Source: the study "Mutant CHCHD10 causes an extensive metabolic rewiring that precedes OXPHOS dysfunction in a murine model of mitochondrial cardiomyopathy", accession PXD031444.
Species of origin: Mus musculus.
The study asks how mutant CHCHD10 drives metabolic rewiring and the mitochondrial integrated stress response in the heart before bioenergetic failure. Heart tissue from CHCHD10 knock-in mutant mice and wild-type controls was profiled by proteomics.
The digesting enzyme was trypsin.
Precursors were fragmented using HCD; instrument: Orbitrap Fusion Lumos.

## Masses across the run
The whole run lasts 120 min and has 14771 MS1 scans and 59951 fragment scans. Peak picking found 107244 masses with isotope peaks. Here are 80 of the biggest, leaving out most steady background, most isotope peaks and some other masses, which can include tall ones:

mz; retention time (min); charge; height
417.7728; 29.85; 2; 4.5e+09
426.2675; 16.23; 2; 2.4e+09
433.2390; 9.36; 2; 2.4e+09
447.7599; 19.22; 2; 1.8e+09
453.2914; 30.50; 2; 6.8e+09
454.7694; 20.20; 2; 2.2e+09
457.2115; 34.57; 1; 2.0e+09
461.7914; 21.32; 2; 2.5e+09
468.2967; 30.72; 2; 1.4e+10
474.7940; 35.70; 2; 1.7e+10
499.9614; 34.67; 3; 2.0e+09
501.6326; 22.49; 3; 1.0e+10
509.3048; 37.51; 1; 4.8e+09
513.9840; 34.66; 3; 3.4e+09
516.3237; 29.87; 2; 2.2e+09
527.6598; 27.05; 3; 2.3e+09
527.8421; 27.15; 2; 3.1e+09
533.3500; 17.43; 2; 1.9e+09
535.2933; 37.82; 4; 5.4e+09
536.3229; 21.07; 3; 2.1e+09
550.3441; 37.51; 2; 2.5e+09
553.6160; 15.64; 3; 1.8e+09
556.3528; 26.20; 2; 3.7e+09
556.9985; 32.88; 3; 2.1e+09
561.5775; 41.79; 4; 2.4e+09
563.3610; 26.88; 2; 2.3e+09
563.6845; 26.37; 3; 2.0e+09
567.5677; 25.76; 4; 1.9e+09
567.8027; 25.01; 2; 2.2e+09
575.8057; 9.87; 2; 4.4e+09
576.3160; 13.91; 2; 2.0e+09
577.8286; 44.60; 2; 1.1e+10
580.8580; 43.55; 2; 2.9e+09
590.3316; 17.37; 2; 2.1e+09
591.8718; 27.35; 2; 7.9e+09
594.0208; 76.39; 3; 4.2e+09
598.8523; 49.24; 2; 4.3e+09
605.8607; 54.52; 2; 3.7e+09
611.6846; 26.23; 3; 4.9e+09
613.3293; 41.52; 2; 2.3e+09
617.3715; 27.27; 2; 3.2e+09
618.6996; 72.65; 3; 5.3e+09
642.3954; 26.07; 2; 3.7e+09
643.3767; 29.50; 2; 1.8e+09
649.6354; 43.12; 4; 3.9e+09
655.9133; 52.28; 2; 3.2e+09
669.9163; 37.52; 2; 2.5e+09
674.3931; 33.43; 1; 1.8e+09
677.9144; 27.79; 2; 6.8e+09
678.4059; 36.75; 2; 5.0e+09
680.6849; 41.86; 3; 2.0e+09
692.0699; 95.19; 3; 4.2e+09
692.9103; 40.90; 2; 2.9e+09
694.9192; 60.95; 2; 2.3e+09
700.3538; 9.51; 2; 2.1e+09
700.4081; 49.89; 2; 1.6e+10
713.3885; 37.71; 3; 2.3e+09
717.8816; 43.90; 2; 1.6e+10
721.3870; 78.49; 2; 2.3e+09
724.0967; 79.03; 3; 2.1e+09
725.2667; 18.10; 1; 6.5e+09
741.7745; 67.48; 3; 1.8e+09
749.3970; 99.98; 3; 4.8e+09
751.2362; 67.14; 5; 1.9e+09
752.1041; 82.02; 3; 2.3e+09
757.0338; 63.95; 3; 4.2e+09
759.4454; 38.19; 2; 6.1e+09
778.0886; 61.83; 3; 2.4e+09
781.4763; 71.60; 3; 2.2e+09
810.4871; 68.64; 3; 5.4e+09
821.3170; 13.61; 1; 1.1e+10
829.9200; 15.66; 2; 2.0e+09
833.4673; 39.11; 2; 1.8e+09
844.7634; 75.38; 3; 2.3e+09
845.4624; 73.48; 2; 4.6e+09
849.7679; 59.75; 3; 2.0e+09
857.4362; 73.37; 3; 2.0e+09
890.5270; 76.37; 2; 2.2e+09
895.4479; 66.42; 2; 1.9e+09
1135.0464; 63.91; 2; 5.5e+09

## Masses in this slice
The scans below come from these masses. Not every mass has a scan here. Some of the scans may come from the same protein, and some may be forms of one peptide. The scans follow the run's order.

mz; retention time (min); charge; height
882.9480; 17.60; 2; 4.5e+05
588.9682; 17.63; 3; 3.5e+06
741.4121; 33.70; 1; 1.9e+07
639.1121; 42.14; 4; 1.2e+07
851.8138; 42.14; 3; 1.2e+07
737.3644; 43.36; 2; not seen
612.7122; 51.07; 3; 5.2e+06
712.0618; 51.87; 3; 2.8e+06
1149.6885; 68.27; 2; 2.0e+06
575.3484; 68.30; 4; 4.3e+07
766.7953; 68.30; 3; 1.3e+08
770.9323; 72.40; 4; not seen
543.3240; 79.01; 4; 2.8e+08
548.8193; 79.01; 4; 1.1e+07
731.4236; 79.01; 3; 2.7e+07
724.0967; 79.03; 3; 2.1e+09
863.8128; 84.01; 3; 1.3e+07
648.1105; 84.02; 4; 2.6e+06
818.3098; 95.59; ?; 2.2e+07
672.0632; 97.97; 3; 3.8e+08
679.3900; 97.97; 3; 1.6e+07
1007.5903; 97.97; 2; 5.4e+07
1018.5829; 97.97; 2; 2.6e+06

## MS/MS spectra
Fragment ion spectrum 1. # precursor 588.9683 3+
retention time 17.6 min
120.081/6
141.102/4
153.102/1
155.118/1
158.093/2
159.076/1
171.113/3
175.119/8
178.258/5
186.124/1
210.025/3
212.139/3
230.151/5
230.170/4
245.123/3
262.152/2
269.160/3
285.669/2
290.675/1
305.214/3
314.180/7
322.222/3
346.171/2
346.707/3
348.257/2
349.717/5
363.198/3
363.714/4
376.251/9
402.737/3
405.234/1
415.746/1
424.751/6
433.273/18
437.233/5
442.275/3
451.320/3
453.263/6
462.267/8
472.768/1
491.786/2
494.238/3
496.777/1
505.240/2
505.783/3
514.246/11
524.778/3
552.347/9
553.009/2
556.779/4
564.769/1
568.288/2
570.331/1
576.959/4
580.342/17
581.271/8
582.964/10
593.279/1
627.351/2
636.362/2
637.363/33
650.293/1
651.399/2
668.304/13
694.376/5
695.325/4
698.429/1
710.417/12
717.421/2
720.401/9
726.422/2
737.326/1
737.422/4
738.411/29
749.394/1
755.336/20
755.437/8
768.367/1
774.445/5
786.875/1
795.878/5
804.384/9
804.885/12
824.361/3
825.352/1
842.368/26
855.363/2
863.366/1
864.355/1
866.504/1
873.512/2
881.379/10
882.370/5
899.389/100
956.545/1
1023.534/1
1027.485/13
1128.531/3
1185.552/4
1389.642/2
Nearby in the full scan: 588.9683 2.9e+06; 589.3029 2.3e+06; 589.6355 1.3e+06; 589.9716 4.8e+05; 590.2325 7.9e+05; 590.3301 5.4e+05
Identified fragments: 175.119 is y_1; 262.152 is y_2; 363.198 is y_3; 494.238 is y_4; 581.271 is y_5; 668.304 is y_6; 755.336 is y_7; 842.368 is y_8; 899.389 is y_9; 866.504 is b_6; 462.267 is b_7^2; 505.783 is b_8^2; 158.093 is y_1-NH3; 245.123 is y_2-NH3; 346.171 is y_3-NH3; 650.293 is y_6-H2O; 737.326 is y_7-H2O; 824.361 is y_8-H2O; 881.379 is y_9-H2O; 882.370 is y_9-NH3; 424.751 is b_6-H2O^2; 453.263 is b_7-H2O^2; 496.777 is b_8-H2O^2; 582.964 is precursor-H2O^3; 159.076 is internal GT; 120.081 is imm F; 305.214 is tag ion
Proposed peptides:
1) AGFGTK(tmtpro)GSSSSMTSR [secure]

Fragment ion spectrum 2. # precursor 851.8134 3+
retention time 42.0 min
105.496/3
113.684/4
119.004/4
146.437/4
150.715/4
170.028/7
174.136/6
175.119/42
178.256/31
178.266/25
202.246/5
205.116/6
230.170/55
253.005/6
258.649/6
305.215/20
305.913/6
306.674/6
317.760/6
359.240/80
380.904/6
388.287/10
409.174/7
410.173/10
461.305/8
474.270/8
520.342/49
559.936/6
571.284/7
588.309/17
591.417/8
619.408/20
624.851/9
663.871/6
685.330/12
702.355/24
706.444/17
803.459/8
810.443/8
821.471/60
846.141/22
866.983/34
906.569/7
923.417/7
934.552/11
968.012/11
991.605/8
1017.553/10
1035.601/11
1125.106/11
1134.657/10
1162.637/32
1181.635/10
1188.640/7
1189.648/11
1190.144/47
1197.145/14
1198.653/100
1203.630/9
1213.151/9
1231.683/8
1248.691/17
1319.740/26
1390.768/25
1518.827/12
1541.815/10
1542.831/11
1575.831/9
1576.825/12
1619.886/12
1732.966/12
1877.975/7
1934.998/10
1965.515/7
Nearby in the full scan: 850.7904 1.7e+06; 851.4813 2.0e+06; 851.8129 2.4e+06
Identified fragments: 175.119 is y_1; 359.240 is y_3; 474.270 is y_4; 588.309 is y_5; 702.355 is y_6; 1134.657 is y_7; 1248.691 is y_8; 624.851 is y_8^2; 1319.740 is y_9; 1390.768 is y_10; 1518.827 is y_11; 1619.886 is y_12; 810.443 is y_12^2; 1732.966 is y_13; 866.983 is y_13^2; 1934.998 is y_15; 968.012 is y_15^2; 1017.553 is y_16^2; 520.342 is b_2; 619.408 is b_3; 706.444 is b_4; 821.471 is b_5; 934.552 is b_6; 1035.601 is b_7; 1190.144 is b_17^2; 571.284 is y_5-NH3; 685.330 is y_6-NH3; 1231.683 is y_8-NH3; 803.459 is b_5-H2O; 1125.106 is b_16-NH3^2; 1181.635 is b_17-NH3^2; 591.417 is a_3; 846.141 is precursor-NH3^3; 305.215 is tag ion
Proposed peptides:
1) SK(tmtpro)VSDLTQAANK(tmtpro)NNDALR [secure]

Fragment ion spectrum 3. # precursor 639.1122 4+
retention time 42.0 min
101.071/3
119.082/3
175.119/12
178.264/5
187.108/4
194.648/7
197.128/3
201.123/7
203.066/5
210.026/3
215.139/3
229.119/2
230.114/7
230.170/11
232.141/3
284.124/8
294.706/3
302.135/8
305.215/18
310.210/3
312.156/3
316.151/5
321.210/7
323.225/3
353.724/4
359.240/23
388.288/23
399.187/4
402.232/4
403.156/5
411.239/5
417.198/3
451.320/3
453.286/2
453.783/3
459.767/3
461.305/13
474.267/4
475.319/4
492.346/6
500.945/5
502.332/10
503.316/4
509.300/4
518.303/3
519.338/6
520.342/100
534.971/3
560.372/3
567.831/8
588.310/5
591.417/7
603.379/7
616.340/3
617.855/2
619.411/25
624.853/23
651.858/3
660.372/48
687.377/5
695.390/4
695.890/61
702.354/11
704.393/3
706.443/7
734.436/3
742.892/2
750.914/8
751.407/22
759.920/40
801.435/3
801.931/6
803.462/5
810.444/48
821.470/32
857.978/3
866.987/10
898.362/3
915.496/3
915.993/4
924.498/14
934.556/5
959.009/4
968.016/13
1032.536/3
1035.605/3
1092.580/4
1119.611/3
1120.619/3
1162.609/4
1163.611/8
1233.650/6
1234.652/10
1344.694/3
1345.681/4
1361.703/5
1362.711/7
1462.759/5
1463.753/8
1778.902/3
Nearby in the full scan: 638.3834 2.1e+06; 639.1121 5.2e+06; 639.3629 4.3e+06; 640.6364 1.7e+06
Same neutral mass as scan 2, at another charge and at about the same time. Shared peaks include that scan's y_3, y_4, y_5, y_6, y_8^2, y_12^2, y_13^2 and y_15^2.
Identified fragments: 175.119 is y_1; 359.240 is y_3; 474.267 is y_4; 588.310 is y_5; 702.354 is y_6; 567.831 is y_7^2; 624.853 is y_8^2; 660.372 is y_9^2; 695.890 is y_10^2; 759.920 is y_11^2; 810.444 is y_12^2; 866.987 is y_13^2; 924.498 is y_14^2; 968.016 is y_15^2; 520.342 is b_2; 619.411 is b_3; 310.210 is b_3^2; 706.443 is b_4; 353.724 is b_4^2; 821.470 is b_5; 411.239 is b_5^2; 934.556 is b_6; 1035.605 is b_7; 518.303 is b_7^2; 617.855 is b_9^2; 616.340 is y_8-NH3^2; 651.858 is y_9-NH3^2; 687.377 is y_10-NH3^2; 750.914 is y_11-H2O^2; 751.407 is y_11-NH3^2; 801.435 is y_12-H2O^2; 801.931 is y_12-NH3^2; 857.978 is y_13-H2O^2; 915.496 is y_14-H2O^2; 915.993 is y_14-NH3^2; 959.009 is y_15-H2O^2; 502.332 is b_2-H2O; 503.316 is b_2-NH3; 803.462 is b_5-H2O; 402.232 is b_5-H2O^2; 509.300 is b_7-H2O^2; 492.346 is a_2; 591.417 is a_3; 187.108 is internal VS; 197.128 is internal LT-H2O; 201.123 is internal DL-CO; 203.066 is internal SD; 215.139 is internal LT; 229.119 is internal DL; 230.114 is internal TQ; 284.124 is internal VSD-H2O; 302.135 is internal VSD; 316.151 is internal SDL; 417.198 is internal SDLT; 734.436 is internal K(tmtpro)VSD; 101.071 is imm Q; 305.215 is tag ion
Proposed peptides:
1) SK(tmtpro)VSDLTQAANK(tmtpro)NNDALR [secure]

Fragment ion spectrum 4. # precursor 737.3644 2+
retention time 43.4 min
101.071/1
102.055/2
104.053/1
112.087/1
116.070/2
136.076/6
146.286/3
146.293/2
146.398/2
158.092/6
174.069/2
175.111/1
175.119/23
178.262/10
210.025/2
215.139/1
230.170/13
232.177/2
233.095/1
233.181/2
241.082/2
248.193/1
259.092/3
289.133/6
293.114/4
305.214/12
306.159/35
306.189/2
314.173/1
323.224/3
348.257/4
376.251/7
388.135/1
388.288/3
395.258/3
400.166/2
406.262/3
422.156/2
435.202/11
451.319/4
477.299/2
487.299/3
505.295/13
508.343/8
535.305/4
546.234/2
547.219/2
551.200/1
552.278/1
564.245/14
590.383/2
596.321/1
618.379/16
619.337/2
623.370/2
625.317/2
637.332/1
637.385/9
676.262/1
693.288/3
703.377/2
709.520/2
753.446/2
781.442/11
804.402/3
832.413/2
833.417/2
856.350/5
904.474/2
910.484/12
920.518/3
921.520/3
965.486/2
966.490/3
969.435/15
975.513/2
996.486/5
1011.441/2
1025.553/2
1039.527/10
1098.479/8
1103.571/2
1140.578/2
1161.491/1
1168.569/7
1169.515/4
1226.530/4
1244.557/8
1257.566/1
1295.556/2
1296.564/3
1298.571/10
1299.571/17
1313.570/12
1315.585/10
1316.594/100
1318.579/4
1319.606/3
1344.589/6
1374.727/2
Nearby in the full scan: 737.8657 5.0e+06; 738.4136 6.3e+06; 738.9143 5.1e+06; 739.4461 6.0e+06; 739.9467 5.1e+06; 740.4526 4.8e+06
Identified fragments: 175.119 is y_1; 306.159 is y_2; 435.202 is y_3; 564.245 is y_4; 693.288 is y_5; 856.350 is y_6; 969.435 is y_7; 1098.479 is y_8; 376.251 is b_1; 505.295 is b_2; 618.379 is b_3; 781.442 is b_4; 910.484 is b_5; 1039.527 is b_6; 1168.569 is b_7; 158.092 is y_1-NH3; 289.133 is y_2-NH3; 546.234 is y_4-H2O; 547.219 is y_4-NH3; 676.262 is y_5-NH3; 348.257 is a_1; 477.299 is a_2; 590.383 is a_3; 753.446 is a_4; 1140.578 is a_7; 388.135 is internal EEE; 422.156 is internal YEE; 551.200 is internal YEEE; 102.055 is imm E; 104.053 is imm M; 112.087 is imm R-NH3; 136.076 is imm Y; 305.214 is tag ion
Proposed peptides:
1) (tmtpro)-AELYEEEMR [secure]

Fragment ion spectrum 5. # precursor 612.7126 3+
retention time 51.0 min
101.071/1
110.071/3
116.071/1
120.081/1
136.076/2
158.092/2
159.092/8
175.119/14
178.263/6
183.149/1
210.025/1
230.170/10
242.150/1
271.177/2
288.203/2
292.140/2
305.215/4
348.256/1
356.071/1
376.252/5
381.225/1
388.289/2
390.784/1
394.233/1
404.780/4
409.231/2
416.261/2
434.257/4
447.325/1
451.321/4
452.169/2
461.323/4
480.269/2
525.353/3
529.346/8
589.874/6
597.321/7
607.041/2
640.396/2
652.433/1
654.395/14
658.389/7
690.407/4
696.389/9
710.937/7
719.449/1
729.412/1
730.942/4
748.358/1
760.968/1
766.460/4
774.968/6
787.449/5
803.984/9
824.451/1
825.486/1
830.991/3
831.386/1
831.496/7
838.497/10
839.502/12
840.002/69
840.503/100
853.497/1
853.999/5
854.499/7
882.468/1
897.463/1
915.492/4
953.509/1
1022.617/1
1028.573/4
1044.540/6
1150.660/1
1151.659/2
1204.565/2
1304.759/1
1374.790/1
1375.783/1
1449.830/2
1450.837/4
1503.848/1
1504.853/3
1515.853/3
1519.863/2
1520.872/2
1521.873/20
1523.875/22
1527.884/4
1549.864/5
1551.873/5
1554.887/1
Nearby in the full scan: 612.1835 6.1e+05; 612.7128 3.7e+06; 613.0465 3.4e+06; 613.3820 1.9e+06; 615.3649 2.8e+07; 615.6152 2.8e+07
Identified fragments: 175.119 is y_1; 288.203 is y_2; 416.261 is y_3; 529.346 is y_4; 658.389 is y_5; 915.492 is y_7; 1028.573 is y_8; 730.942 is y_9^2; 376.252 is b_1; 404.780 is b_2^2; 461.323 is b_3^2; 525.353 is b_4^2; 589.874 is b_5^2; 654.395 is b_6^2; 710.937 is b_7^2; 774.968 is b_8^2; 158.092 is y_1-NH3; 271.177 is y_2-NH3; 766.460 is b_8-NH3^2; 348.256 is a_1; 607.041 is precursor-NH3^3; 101.071 is imm Q; 305.215 is tag ion
Proposed peptides:
1) (tmtpro)-AK(tmtpro)LQEEIQLR [secure]
Another precursor seems to contribute: (tmtpro)-EYVWAPGHC(cam)PC(cam)PPLAPHR (4+, m/z 612.81): 409.231 is y_3; 480.269 is y_4; 597.321 is b_2; 690.407 is y_6; 696.389 is b_3; 882.468 is b_4; 953.509 is b_5; 1044.540 is y_9; 1204.565 is y_10

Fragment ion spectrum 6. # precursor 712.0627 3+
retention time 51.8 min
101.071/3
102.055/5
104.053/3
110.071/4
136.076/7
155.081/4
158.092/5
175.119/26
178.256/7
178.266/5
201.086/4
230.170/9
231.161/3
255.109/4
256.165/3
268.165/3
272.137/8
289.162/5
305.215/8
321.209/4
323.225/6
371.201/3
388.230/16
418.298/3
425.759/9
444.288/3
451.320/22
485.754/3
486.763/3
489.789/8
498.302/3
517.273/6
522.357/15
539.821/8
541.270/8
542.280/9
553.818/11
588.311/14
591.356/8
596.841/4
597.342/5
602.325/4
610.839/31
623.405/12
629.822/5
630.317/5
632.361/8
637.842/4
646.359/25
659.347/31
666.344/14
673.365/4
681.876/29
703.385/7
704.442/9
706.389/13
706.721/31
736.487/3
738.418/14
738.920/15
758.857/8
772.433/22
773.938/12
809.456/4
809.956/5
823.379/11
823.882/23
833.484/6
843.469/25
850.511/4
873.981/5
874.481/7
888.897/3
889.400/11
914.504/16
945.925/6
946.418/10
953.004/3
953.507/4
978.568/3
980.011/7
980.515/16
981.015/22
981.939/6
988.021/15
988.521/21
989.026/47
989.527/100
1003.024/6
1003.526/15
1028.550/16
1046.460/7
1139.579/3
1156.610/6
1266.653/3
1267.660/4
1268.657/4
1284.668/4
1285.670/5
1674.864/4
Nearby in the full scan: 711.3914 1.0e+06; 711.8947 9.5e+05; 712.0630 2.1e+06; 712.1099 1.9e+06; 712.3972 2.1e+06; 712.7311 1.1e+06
Identified fragments: 175.119 is y_1; 289.162 is y_2; 388.230 is y_3; 517.273 is y_4; 588.311 is y_5; 659.347 is y_6; 772.433 is y_7; 843.469 is y_8; 914.504 is y_9; 1028.550 is y_10; 1156.610 is y_11; 1284.668 is y_12; 231.161 is b_1^2; 850.511 is b_4; 425.759 is b_4^2; 978.568 is b_5; 489.789 is b_5^2; 553.818 is b_6^2; 610.839 is b_7^2; 646.359 is b_8^2; 681.876 is b_9^2; 738.418 is b_10^2; 773.938 is b_11^2; 809.456 is b_12^2; 873.981 is b_13^2; 158.092 is y_1-NH3; 272.137 is y_2-NH3; 371.201 is y_3-NH3; 1139.579 is y_11-NH3; 1266.653 is y_12-H2O; 591.356 is b_2-NH3; 704.442 is b_3-NH3; 833.484 is b_4-NH3; 602.325 is b_7-NH3^2; 637.842 is b_8-NH3^2; 673.365 is b_9-NH3^2; 706.389 is precursor-NH3^3; 201.086 is internal AE; 256.165 is internal AAL; 101.071 is imm Q; 102.055 is imm E; 305.215 is tag ion; 706.721 is precursor-NH3^3 isotope; 738.920 is b_10^2 isotope; 809.956 is b_12^2 isotope; 874.481 is b_13^2 isotope; 1267.660 is y_12-H2O isotope; 1268.657 is y_12-H2O 2nd isotope; 1285.670 is y_12 isotope
Proposed peptides:
1) (tmtpro)-RFLEQQNAALAAEVNR [secure]

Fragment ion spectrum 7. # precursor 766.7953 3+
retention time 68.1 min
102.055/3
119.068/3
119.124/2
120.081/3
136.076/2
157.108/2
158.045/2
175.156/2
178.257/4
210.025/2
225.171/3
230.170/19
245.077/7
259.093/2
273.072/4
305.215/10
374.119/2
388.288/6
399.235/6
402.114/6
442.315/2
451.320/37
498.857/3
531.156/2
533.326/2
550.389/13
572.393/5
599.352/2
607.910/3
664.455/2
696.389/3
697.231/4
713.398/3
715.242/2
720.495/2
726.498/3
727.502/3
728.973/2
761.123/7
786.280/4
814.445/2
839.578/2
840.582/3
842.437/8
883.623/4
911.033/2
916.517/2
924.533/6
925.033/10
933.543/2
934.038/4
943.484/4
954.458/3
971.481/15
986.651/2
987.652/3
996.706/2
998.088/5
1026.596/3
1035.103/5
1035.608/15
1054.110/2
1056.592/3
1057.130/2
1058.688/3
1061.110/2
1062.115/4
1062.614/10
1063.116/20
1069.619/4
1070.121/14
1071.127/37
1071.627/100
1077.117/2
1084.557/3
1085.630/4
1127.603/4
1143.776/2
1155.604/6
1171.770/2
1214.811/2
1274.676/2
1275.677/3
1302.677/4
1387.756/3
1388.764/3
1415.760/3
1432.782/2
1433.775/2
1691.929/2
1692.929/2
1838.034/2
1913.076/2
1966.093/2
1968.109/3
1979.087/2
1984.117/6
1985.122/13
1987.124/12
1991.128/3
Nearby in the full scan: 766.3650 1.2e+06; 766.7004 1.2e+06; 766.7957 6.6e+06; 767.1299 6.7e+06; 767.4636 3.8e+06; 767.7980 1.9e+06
Identified fragments: 451.320 is y_1; 883.623 is y_2; 442.315 is y_2^2; 996.706 is y_3; 498.857 is y_3^2; 1143.776 is y_4; 572.393 is y_4^2; 1214.811 is y_5; 607.910 is y_5^2; 664.455 is y_6^2; 728.973 is y_7^2; 399.235 is b_3; 599.352 is b_5; 713.398 is b_6; 842.437 is b_7; 971.481 is b_8; 1084.557 is b_9; 1155.604 is b_10; 1302.677 is b_11; 1415.760 is b_12; 924.533 is b_13^2; 1063.116 is y_13-NH3^2; 954.458 is b_8-NH3; 814.445 is a_7; 943.484 is a_8; 1127.603 is a_10; 1274.676 is a_11; 1387.756 is a_12; 761.123 is precursor-NH3^3; 259.093 is internal EE; 102.055 is imm E; 120.081 is imm F; 305.215 is tag ion; 925.033 is b_13^2 isotope; 1275.677 is a_11 isotope; 1388.764 is a_12 isotope
Proposed peptides:
1) RIESLNEEIAFLK(tmtpro)K(tmtpro) [secure]

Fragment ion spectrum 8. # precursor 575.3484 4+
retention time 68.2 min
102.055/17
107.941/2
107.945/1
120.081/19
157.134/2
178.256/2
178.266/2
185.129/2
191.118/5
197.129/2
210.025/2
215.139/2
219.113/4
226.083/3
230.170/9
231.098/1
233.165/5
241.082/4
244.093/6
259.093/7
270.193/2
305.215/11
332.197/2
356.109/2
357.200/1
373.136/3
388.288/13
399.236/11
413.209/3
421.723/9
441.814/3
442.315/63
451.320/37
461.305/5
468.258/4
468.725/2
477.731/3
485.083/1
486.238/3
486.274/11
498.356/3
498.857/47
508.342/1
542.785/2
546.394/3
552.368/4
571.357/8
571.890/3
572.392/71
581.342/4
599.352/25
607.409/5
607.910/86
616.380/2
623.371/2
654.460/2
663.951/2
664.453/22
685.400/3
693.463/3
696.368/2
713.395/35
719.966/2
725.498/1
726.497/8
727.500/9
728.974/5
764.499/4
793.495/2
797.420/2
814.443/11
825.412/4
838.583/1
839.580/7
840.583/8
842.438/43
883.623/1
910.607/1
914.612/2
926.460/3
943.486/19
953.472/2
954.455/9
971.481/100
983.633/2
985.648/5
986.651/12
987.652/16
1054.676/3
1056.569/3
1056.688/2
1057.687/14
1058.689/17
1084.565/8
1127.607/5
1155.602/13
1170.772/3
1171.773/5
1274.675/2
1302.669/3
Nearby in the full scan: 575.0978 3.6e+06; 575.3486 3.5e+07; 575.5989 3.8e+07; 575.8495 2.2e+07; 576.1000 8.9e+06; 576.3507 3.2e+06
The same neutral mass as scan 7, in a different charge state and at about the same time. The peaks in common include scan 7's y_1, y_2, y_2^2, y_3^2, y_4^2, y_5^2, y_6^2 and y_7^2.
Identified fragments: 451.320 is y_1; 883.623 is y_2; 442.315 is y_2^2; 498.857 is y_3^2; 572.392 is y_4^2; 607.910 is y_5^2; 664.453 is y_6^2; 728.974 is y_7^2; 793.495 is y_8^2; 270.193 is b_2; 399.236 is b_3; 599.352 is b_5; 713.395 is b_6; 357.200 is b_6^2; 842.438 is b_7; 421.723 is b_7^2; 971.481 is b_8; 1084.565 is b_9; 542.785 is b_9^2; 1155.602 is b_10; 1302.669 is b_11; 719.966 is y_7-H2O^2; 191.118 is b_3-H2O^2; 468.258 is b_4-H2O; 581.342 is b_5-H2O; 696.368 is b_6-NH3; 825.412 is b_7-NH3; 413.209 is b_7-NH3^2; 953.472 is b_8-H2O; 954.455 is b_8-NH3; 477.731 is b_8-NH3^2; 571.357 is a_5; 685.400 is a_6; 814.443 is a_7; 943.486 is a_8; 1056.569 is a_9; 1127.607 is a_10; 1274.675 is a_11; 157.134 is internal IA-CO; 185.129 is internal IA; 219.113 is internal AF; 226.083 is internal NE-H2O; 231.098 is internal EE-CO; 241.082 is internal EE-H2O; 244.093 is internal NE; 259.093 is internal EE; 332.197 is internal IAF; 373.136 is internal NEE; 546.394 is internal LK(tmtpro); 693.463 is internal FLK(tmtpro); 764.499 is internal AFLK(tmtpro); 102.055 is imm E; 120.081 is imm F; 305.215 is tag ion
Proposed peptides:
1) RIESLNEEIAFLK(tmtpro)K(tmtpro) [secure]

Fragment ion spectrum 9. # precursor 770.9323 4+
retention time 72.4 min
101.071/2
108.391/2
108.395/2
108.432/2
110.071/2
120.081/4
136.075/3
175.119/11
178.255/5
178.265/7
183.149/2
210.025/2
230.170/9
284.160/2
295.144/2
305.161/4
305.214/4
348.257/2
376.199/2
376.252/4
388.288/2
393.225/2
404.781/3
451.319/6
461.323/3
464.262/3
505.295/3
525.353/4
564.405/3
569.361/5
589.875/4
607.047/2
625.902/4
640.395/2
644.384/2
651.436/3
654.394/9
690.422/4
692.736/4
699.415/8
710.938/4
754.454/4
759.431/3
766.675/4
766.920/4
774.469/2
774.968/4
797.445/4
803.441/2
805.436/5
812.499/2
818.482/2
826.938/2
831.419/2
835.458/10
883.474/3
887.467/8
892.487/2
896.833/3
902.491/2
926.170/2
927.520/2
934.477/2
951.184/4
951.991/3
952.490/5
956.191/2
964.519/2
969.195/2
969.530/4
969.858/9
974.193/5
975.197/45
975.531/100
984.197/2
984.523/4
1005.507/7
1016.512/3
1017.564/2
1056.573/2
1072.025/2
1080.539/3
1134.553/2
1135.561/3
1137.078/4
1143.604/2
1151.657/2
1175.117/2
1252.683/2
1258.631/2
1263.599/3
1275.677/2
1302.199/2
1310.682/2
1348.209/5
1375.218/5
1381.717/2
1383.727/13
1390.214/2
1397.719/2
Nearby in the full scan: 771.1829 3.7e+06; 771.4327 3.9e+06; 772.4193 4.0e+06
Compared with scan 5, this peptide measures about 1244.58 Da heavier. Shared peaks include that scan's b_2^2, b_3^2, b_4^2, b_5^2, b_6^2, b_7^2, b_8^2 and y_1.
Identified fragments: 175.119 is y_1; 393.225 is y_3; 464.262 is y_4; 805.436 is y_7; 934.477 is y_8; 1005.507 is y_9; 1134.553 is y_10; 1263.599 is y_11; 887.467 is y_15^2; 951.991 is y_16^2; 1016.512 is y_17^2; 1080.539 is y_18^2; 1137.078 is y_19^2; 902.491 is y_20^3; 376.252 is b_1; 404.781 is b_2^2; 461.323 is b_3^2; 525.353 is b_4^2; 589.875 is b_5^2; 654.394 is b_6^2; 710.938 is b_7^2; 774.968 is b_8^2; 692.736 is b_12^3; 759.431 is b_14^3; 797.445 is b_15^3; 1252.683 is b_16^2; 835.458 is b_16^3; 896.833 is b_18^3; 969.530 is b_20^3; 305.161 is y_2-NH3; 376.199 is y_3-NH3; 1072.025 is y_18-NH3^2; 348.257 is a_1; 766.675 is precursor-NH3^4; 101.071 is imm Q; 120.081 is imm F; 305.214 is tag ion; 766.920 is precursor-NH3^4 isotope; 952.490 is y_16^2 isotope; 969.858 is b_20^3 isotope
Proposed peptides:
1) (tmtpro)-AK(tmtpro)LQEEIQLREEAENNLAAFR [secure]

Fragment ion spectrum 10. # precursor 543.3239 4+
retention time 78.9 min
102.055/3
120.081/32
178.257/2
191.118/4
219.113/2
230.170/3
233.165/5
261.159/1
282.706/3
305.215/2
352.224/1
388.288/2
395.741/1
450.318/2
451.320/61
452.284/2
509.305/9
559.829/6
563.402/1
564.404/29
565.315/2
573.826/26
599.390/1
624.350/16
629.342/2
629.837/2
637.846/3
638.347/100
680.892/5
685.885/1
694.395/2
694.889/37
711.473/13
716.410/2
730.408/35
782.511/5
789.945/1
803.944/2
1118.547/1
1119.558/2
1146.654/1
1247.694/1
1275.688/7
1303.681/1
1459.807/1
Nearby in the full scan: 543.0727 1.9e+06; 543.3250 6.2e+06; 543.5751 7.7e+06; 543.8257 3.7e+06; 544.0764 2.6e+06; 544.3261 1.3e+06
Identified fragments: 451.320 is y_1; 564.404 is y_2; 282.706 is y_2^2; 711.473 is y_3; 782.511 is y_4; 352.224 is b_3^2; 395.741 is b_4^2; 452.284 is b_5^2; 509.305 is b_6^2; 1146.654 is b_7; 573.826 is b_7^2; 1275.688 is b_8; 638.347 is b_8^2; 694.889 is b_9^2; 1459.807 is b_10; 730.408 is b_10^2; 803.944 is b_11^2; 789.945 is y_11-H2O^2; 565.315 is b_7-NH3^2; 629.342 is b_8-H2O^2; 629.837 is b_8-NH3^2; 685.885 is b_9-H2O^2; 1247.694 is a_8; 191.118 is internal AF-CO; 219.113 is internal AF; 233.165 is internal FL-CO; 261.159 is internal FL; 102.055 is imm E; 120.081 is imm F; 305.215 is tag ion
Proposed peptides:
1) (tmtpro)-RIESLNEEIAFLK(tmtpro) [secure]

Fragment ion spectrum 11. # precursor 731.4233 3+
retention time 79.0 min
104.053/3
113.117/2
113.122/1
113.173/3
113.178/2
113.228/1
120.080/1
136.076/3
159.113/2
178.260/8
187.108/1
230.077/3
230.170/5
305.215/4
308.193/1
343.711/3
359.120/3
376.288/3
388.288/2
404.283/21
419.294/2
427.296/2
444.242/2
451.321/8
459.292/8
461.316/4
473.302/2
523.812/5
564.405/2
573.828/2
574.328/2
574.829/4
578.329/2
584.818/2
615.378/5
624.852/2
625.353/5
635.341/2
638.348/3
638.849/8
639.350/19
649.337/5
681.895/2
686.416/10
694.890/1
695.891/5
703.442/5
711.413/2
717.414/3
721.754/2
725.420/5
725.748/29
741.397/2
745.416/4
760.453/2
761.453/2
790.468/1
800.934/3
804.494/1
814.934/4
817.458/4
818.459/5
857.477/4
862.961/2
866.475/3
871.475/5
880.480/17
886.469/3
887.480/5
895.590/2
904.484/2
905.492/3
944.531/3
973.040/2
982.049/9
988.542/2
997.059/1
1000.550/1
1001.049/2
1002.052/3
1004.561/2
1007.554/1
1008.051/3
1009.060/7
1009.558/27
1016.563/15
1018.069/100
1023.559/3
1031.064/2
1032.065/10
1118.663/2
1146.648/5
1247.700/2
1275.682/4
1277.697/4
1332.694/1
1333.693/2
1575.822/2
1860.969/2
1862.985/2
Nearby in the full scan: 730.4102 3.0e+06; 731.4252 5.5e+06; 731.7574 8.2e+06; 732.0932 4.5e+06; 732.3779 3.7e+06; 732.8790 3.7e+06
Identified fragments: -
Proposed peptides: no confident match

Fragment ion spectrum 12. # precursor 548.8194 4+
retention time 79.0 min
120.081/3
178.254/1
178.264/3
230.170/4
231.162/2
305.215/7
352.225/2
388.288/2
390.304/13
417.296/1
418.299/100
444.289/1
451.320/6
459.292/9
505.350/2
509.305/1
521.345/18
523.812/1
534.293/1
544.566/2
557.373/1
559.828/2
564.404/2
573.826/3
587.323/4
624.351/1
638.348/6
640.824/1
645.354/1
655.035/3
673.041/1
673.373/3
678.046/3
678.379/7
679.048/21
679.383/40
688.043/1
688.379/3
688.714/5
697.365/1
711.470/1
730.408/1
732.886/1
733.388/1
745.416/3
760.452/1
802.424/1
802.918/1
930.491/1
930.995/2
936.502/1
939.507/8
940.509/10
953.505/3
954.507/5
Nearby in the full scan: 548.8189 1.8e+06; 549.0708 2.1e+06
Identified fragments: -
Proposed peptides: unknown

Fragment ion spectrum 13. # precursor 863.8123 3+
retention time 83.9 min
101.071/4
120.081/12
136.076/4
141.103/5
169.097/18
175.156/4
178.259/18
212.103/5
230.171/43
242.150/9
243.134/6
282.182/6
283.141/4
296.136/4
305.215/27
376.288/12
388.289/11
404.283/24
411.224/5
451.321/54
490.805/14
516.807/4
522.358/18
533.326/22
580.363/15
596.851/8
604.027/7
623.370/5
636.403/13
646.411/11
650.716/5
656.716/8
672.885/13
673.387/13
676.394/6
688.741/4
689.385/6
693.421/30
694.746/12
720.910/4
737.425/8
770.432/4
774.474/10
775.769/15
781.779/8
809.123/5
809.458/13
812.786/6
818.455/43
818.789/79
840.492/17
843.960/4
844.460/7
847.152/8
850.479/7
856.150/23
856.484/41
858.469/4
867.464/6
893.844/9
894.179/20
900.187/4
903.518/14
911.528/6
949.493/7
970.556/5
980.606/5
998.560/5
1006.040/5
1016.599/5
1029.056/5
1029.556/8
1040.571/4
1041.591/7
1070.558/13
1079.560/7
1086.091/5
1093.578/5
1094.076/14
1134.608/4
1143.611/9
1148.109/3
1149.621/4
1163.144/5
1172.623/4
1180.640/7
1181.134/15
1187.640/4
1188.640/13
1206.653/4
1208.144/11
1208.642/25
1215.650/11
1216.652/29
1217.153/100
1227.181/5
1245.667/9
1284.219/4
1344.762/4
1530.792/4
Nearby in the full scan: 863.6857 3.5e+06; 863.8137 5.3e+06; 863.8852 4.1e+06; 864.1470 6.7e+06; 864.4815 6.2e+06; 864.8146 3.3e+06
Identified fragments: 451.321 is y_1; 580.363 is y_2; 970.556 is y_5; 1041.591 is y_6; 1344.762 is y_8; 672.885 is y_8^2; 843.960 is y_11^2; 1029.056 is y_14^2; 1093.578 is y_15^2; 404.283 is b_1; 533.326 is b_2; 646.411 is b_3; 774.474 is b_4; 903.518 is b_5; 1016.599 is b_6; 1245.667 is b_8; 867.464 is b_12^2; 376.288 is a_1; 101.071 is imm Q; 120.081 is imm F; 136.076 is imm Y; 305.215 is tag ion; 673.387 is y_8^2 isotope; 844.460 is y_11^2 isotope; 1029.556 is y_14^2 isotope; 1094.076 is y_15^2 isotope
Proposed peptides:
1) (tmtpro)-VELQELNDRFANYIEK(tmtpro) [secure]
Another precursor seems to contribute: (tmtpro)-K(tmtpro)ENPNANK(tmtpro)GTLEDQIIQANPALEAFGNAK(tmtpro) (5+, m/z 863.28): 522.358 is y_2; 636.403 is y_3; 693.421 is y_4; 840.492 is y_5; 911.528 is y_6; 980.606 is b_3; 1040.571 is y_7

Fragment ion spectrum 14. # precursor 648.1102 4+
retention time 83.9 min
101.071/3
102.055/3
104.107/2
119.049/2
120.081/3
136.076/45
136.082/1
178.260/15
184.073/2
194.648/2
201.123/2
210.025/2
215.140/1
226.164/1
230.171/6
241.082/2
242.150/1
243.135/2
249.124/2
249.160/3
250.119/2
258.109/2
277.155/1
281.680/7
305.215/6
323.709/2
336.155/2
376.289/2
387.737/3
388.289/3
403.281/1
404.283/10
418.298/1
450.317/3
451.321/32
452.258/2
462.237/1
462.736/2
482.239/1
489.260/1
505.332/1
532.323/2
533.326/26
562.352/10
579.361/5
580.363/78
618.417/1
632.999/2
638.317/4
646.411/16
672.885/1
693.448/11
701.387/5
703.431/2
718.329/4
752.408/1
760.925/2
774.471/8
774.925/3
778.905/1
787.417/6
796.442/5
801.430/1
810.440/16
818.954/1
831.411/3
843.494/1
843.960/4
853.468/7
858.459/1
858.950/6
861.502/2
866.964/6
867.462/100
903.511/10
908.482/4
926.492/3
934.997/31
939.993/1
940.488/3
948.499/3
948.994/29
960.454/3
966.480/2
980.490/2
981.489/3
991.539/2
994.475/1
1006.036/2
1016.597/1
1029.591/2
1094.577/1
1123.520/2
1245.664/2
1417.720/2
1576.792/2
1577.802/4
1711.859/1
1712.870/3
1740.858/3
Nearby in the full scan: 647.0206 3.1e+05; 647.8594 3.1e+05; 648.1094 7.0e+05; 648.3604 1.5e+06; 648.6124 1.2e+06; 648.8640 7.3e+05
The same neutral mass as scan 13, at another charge and at about the same time. Recurring here: scan 13's b_5, b_6, b_8, b_12^2, y_1, y_2, y_8^2 and y_11^2.
Identified fragments: 451.321 is y_1; 226.164 is y_1^2; 580.363 is y_2; 693.448 is y_3; 672.885 is y_8^2; 787.417 is y_10^2; 843.960 is y_11^2; 908.482 is y_12^2; 404.283 is b_1; 533.326 is b_2; 646.411 is b_3; 774.471 is b_4; 903.511 is b_5; 1016.597 is b_6; 1245.664 is b_8; 701.387 is b_9^2; 774.925 is b_10^2; 810.440 is b_11^2; 867.462 is b_12^2; 948.994 is b_13^2; 562.352 is y_2-H2O; 281.680 is y_2-H2O^2; 778.905 is y_10-NH3^2; 801.430 is b_11-H2O^2; 858.459 is b_12-H2O^2; 858.950 is b_12-NH3^2; 939.993 is b_13-H2O^2; 940.488 is b_13-NH3^2; 376.289 is a_1; 505.332 is a_2; 618.417 is a_3; 215.140 is internal EL-CO; 242.150 is internal LQ; 243.135 is internal EL; 249.160 is internal YI-CO; 258.109 is internal QE; 277.155 is internal YI; 462.237 is internal ANYI; 489.260 is internal RFAN; 101.071 is imm Q; 102.055 is imm E; 120.081 is imm F; 136.076 is imm Y; 305.215 is tag ion
Proposed peptides:
1) (tmtpro)-VELQELNDRFANYIEK(tmtpro) [secure]

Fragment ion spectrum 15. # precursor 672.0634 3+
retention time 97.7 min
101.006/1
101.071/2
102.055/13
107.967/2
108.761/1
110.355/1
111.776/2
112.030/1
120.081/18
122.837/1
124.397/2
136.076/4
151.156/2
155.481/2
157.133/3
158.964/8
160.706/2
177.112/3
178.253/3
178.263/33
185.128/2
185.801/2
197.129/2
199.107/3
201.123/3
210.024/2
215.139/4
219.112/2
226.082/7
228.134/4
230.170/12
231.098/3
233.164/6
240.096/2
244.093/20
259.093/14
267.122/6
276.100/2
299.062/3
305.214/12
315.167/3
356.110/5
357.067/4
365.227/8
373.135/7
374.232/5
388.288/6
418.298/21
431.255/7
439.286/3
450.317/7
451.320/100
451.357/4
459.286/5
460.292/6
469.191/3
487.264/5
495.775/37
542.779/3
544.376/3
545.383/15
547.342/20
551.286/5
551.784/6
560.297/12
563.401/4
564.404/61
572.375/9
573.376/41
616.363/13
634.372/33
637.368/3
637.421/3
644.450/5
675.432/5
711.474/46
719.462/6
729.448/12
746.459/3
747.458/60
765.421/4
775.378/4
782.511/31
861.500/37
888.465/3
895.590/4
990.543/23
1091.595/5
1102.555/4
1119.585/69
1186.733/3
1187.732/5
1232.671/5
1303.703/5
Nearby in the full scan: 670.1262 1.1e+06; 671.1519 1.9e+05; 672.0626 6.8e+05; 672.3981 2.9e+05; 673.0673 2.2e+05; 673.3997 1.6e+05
Against scan 10, the neutral mass is about 156.10 Da lighter. Shared peaks include scan 10's y_1, y_2, y_3 and y_4. Moved by the same mass: that scan's b_7 to 990.543 (b_6 here), b_8 to 1119.585 (b_7 here), b_10 to 1303.703 (b_9 here).
Identified fragments: 451.320 is y_1; 564.404 is y_2; 711.474 is y_3; 782.511 is y_4; 895.590 is y_5; 418.298 is b_1; 547.342 is b_2; 634.372 is b_3; 747.458 is b_4; 861.500 is b_5; 990.543 is b_6; 1119.585 is b_7; 1232.671 is b_8; 1303.703 is b_9; 616.363 is b_3-H2O; 729.448 is b_4-H2O; 1102.555 is b_7-NH3; 719.462 is a_4; 1091.595 is a_7; 157.133 is internal IA-CO; 185.128 is internal IA; 201.123 is internal SL; 219.112 is internal AF; 226.082 is internal NE-H2O; 228.134 is internal LN; 231.098 is internal EE-CO; 244.093 is internal NE; 259.093 is internal EE; 315.167 is internal SLN; 373.135 is internal NEE; 102.055 is imm E; 120.081 is imm F; 305.214 is tag ion
Proposed peptides:
1) (tmtpro)-IESLNEEIAFLK(tmtpro) [secure]

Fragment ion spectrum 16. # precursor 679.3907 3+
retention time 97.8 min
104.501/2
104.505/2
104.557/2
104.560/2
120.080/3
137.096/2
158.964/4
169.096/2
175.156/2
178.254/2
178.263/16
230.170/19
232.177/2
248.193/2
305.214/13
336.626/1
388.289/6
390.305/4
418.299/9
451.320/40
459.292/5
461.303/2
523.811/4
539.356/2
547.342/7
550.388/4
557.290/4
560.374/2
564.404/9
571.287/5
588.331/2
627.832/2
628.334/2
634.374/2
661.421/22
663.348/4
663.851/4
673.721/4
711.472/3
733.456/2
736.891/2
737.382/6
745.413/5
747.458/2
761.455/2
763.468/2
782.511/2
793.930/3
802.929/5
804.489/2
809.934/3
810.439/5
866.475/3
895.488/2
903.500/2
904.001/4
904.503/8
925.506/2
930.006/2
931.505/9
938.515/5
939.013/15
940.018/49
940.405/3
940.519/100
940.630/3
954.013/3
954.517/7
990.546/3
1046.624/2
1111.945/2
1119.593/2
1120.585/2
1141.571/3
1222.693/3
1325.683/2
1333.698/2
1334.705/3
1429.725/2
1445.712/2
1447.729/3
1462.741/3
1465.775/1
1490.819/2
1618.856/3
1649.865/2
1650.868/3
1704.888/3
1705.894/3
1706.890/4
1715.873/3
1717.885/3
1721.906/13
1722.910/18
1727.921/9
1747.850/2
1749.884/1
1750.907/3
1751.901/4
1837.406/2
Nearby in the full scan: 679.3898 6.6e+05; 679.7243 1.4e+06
Against scan 15, the neutral mass is about 21.98 Da heavier. The peaks in common include scan 15's b_2, b_3, b_4, b_6, y_1, y_2, y_3 and y_4. Moved by the same mass: that scan's b_7 to 1141.571, b_9 to 1325.683.
Identified fragments: 451.320 is y_1; 564.404 is y_2; 711.472 is y_3; 782.511 is y_4; 1046.624 is y_6; 523.811 is y_6^2; 588.331 is y_7^2; 745.413 is y_10^2; 1618.856 is y_11; 809.934 is y_11^2; 418.299 is b_1; 547.342 is b_2; 634.374 is b_3; 747.458 is b_4; 990.546 is b_6; 1141.571 is b_7; 1325.683 is b_9; 736.891 is y_10-NH3^2; 390.305 is a_1; 673.721 is precursor-NH3^3; 120.080 is imm F; 305.214 is tag ion; 810.439 is y_11^2 isotope
Proposed peptides:
1) (tmtpro)-IESLNEEIAFLK(tmtpro) with a sodium ion in place of a proton (+21.982 Da); the site is not settled [probable]

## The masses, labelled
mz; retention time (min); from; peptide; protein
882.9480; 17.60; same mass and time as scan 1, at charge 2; AGFGTK(tmtpro)GSSSSMTSR; Des
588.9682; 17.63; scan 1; AGFGTK(tmtpro)GSSSSMTSR; Des
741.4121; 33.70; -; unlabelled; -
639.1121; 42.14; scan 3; SK(tmtpro)VSDLTQAANK(tmtpro)NNDALR; Des
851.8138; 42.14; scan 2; SK(tmtpro)VSDLTQAANK(tmtpro)NNDALR; Des
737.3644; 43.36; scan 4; (tmtpro)-AELYEEEMR; Des
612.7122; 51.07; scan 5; (tmtpro)-AK(tmtpro)LQEEIQLR; Des
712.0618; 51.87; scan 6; (tmtpro)-RFLEQQNAALAAEVNR; Des
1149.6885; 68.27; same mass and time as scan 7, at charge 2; RIESLNEEIAFLK(tmtpro)K(tmtpro); Des
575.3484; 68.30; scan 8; RIESLNEEIAFLK(tmtpro)K(tmtpro); Des
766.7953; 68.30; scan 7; RIESLNEEIAFLK(tmtpro)K(tmtpro); Des
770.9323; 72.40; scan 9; (tmtpro)-AK(tmtpro)LQEEIQLREEAENNLAAFR; Des
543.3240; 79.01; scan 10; (tmtpro)-RIESLNEEIAFLK(tmtpro); Des
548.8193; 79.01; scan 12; unlabelled; -
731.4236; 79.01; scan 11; unlabelled; -
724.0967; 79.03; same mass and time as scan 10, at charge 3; (tmtpro)-RIESLNEEIAFLK(tmtpro); Des
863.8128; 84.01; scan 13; (tmtpro)-VELQELNDRFANYIEK(tmtpro); Des
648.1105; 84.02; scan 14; (tmtpro)-VELQELNDRFANYIEK(tmtpro); Des
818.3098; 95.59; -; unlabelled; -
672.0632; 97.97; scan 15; (tmtpro)-IESLNEEIAFLK(tmtpro); Des
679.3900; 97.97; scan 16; (tmtpro)-IESLNEEIAFLK(tmtpro) + a sodium ion in place of a proton (+21.982 Da) (site open); Des
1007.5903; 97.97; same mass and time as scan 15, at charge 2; (tmtpro)-IESLNEEIAFLK(tmtpro); Des
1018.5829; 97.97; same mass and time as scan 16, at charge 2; (tmtpro)-IESLNEEIAFLK(tmtpro) with a sodium ion in place of a proton (+21.982 Da); the site is not settled; Des

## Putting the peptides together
- Scans 1, 2, 3, 4, 5, 6, 7, 8, 9, 10, 13, 14, 15 and 16: 10 peptides of Desmin (Des, P31001). These scans cover residues 38-52, 109-124, 126-141, 151-159, 191-211, 227-240 and 297-314 of its 469 residues.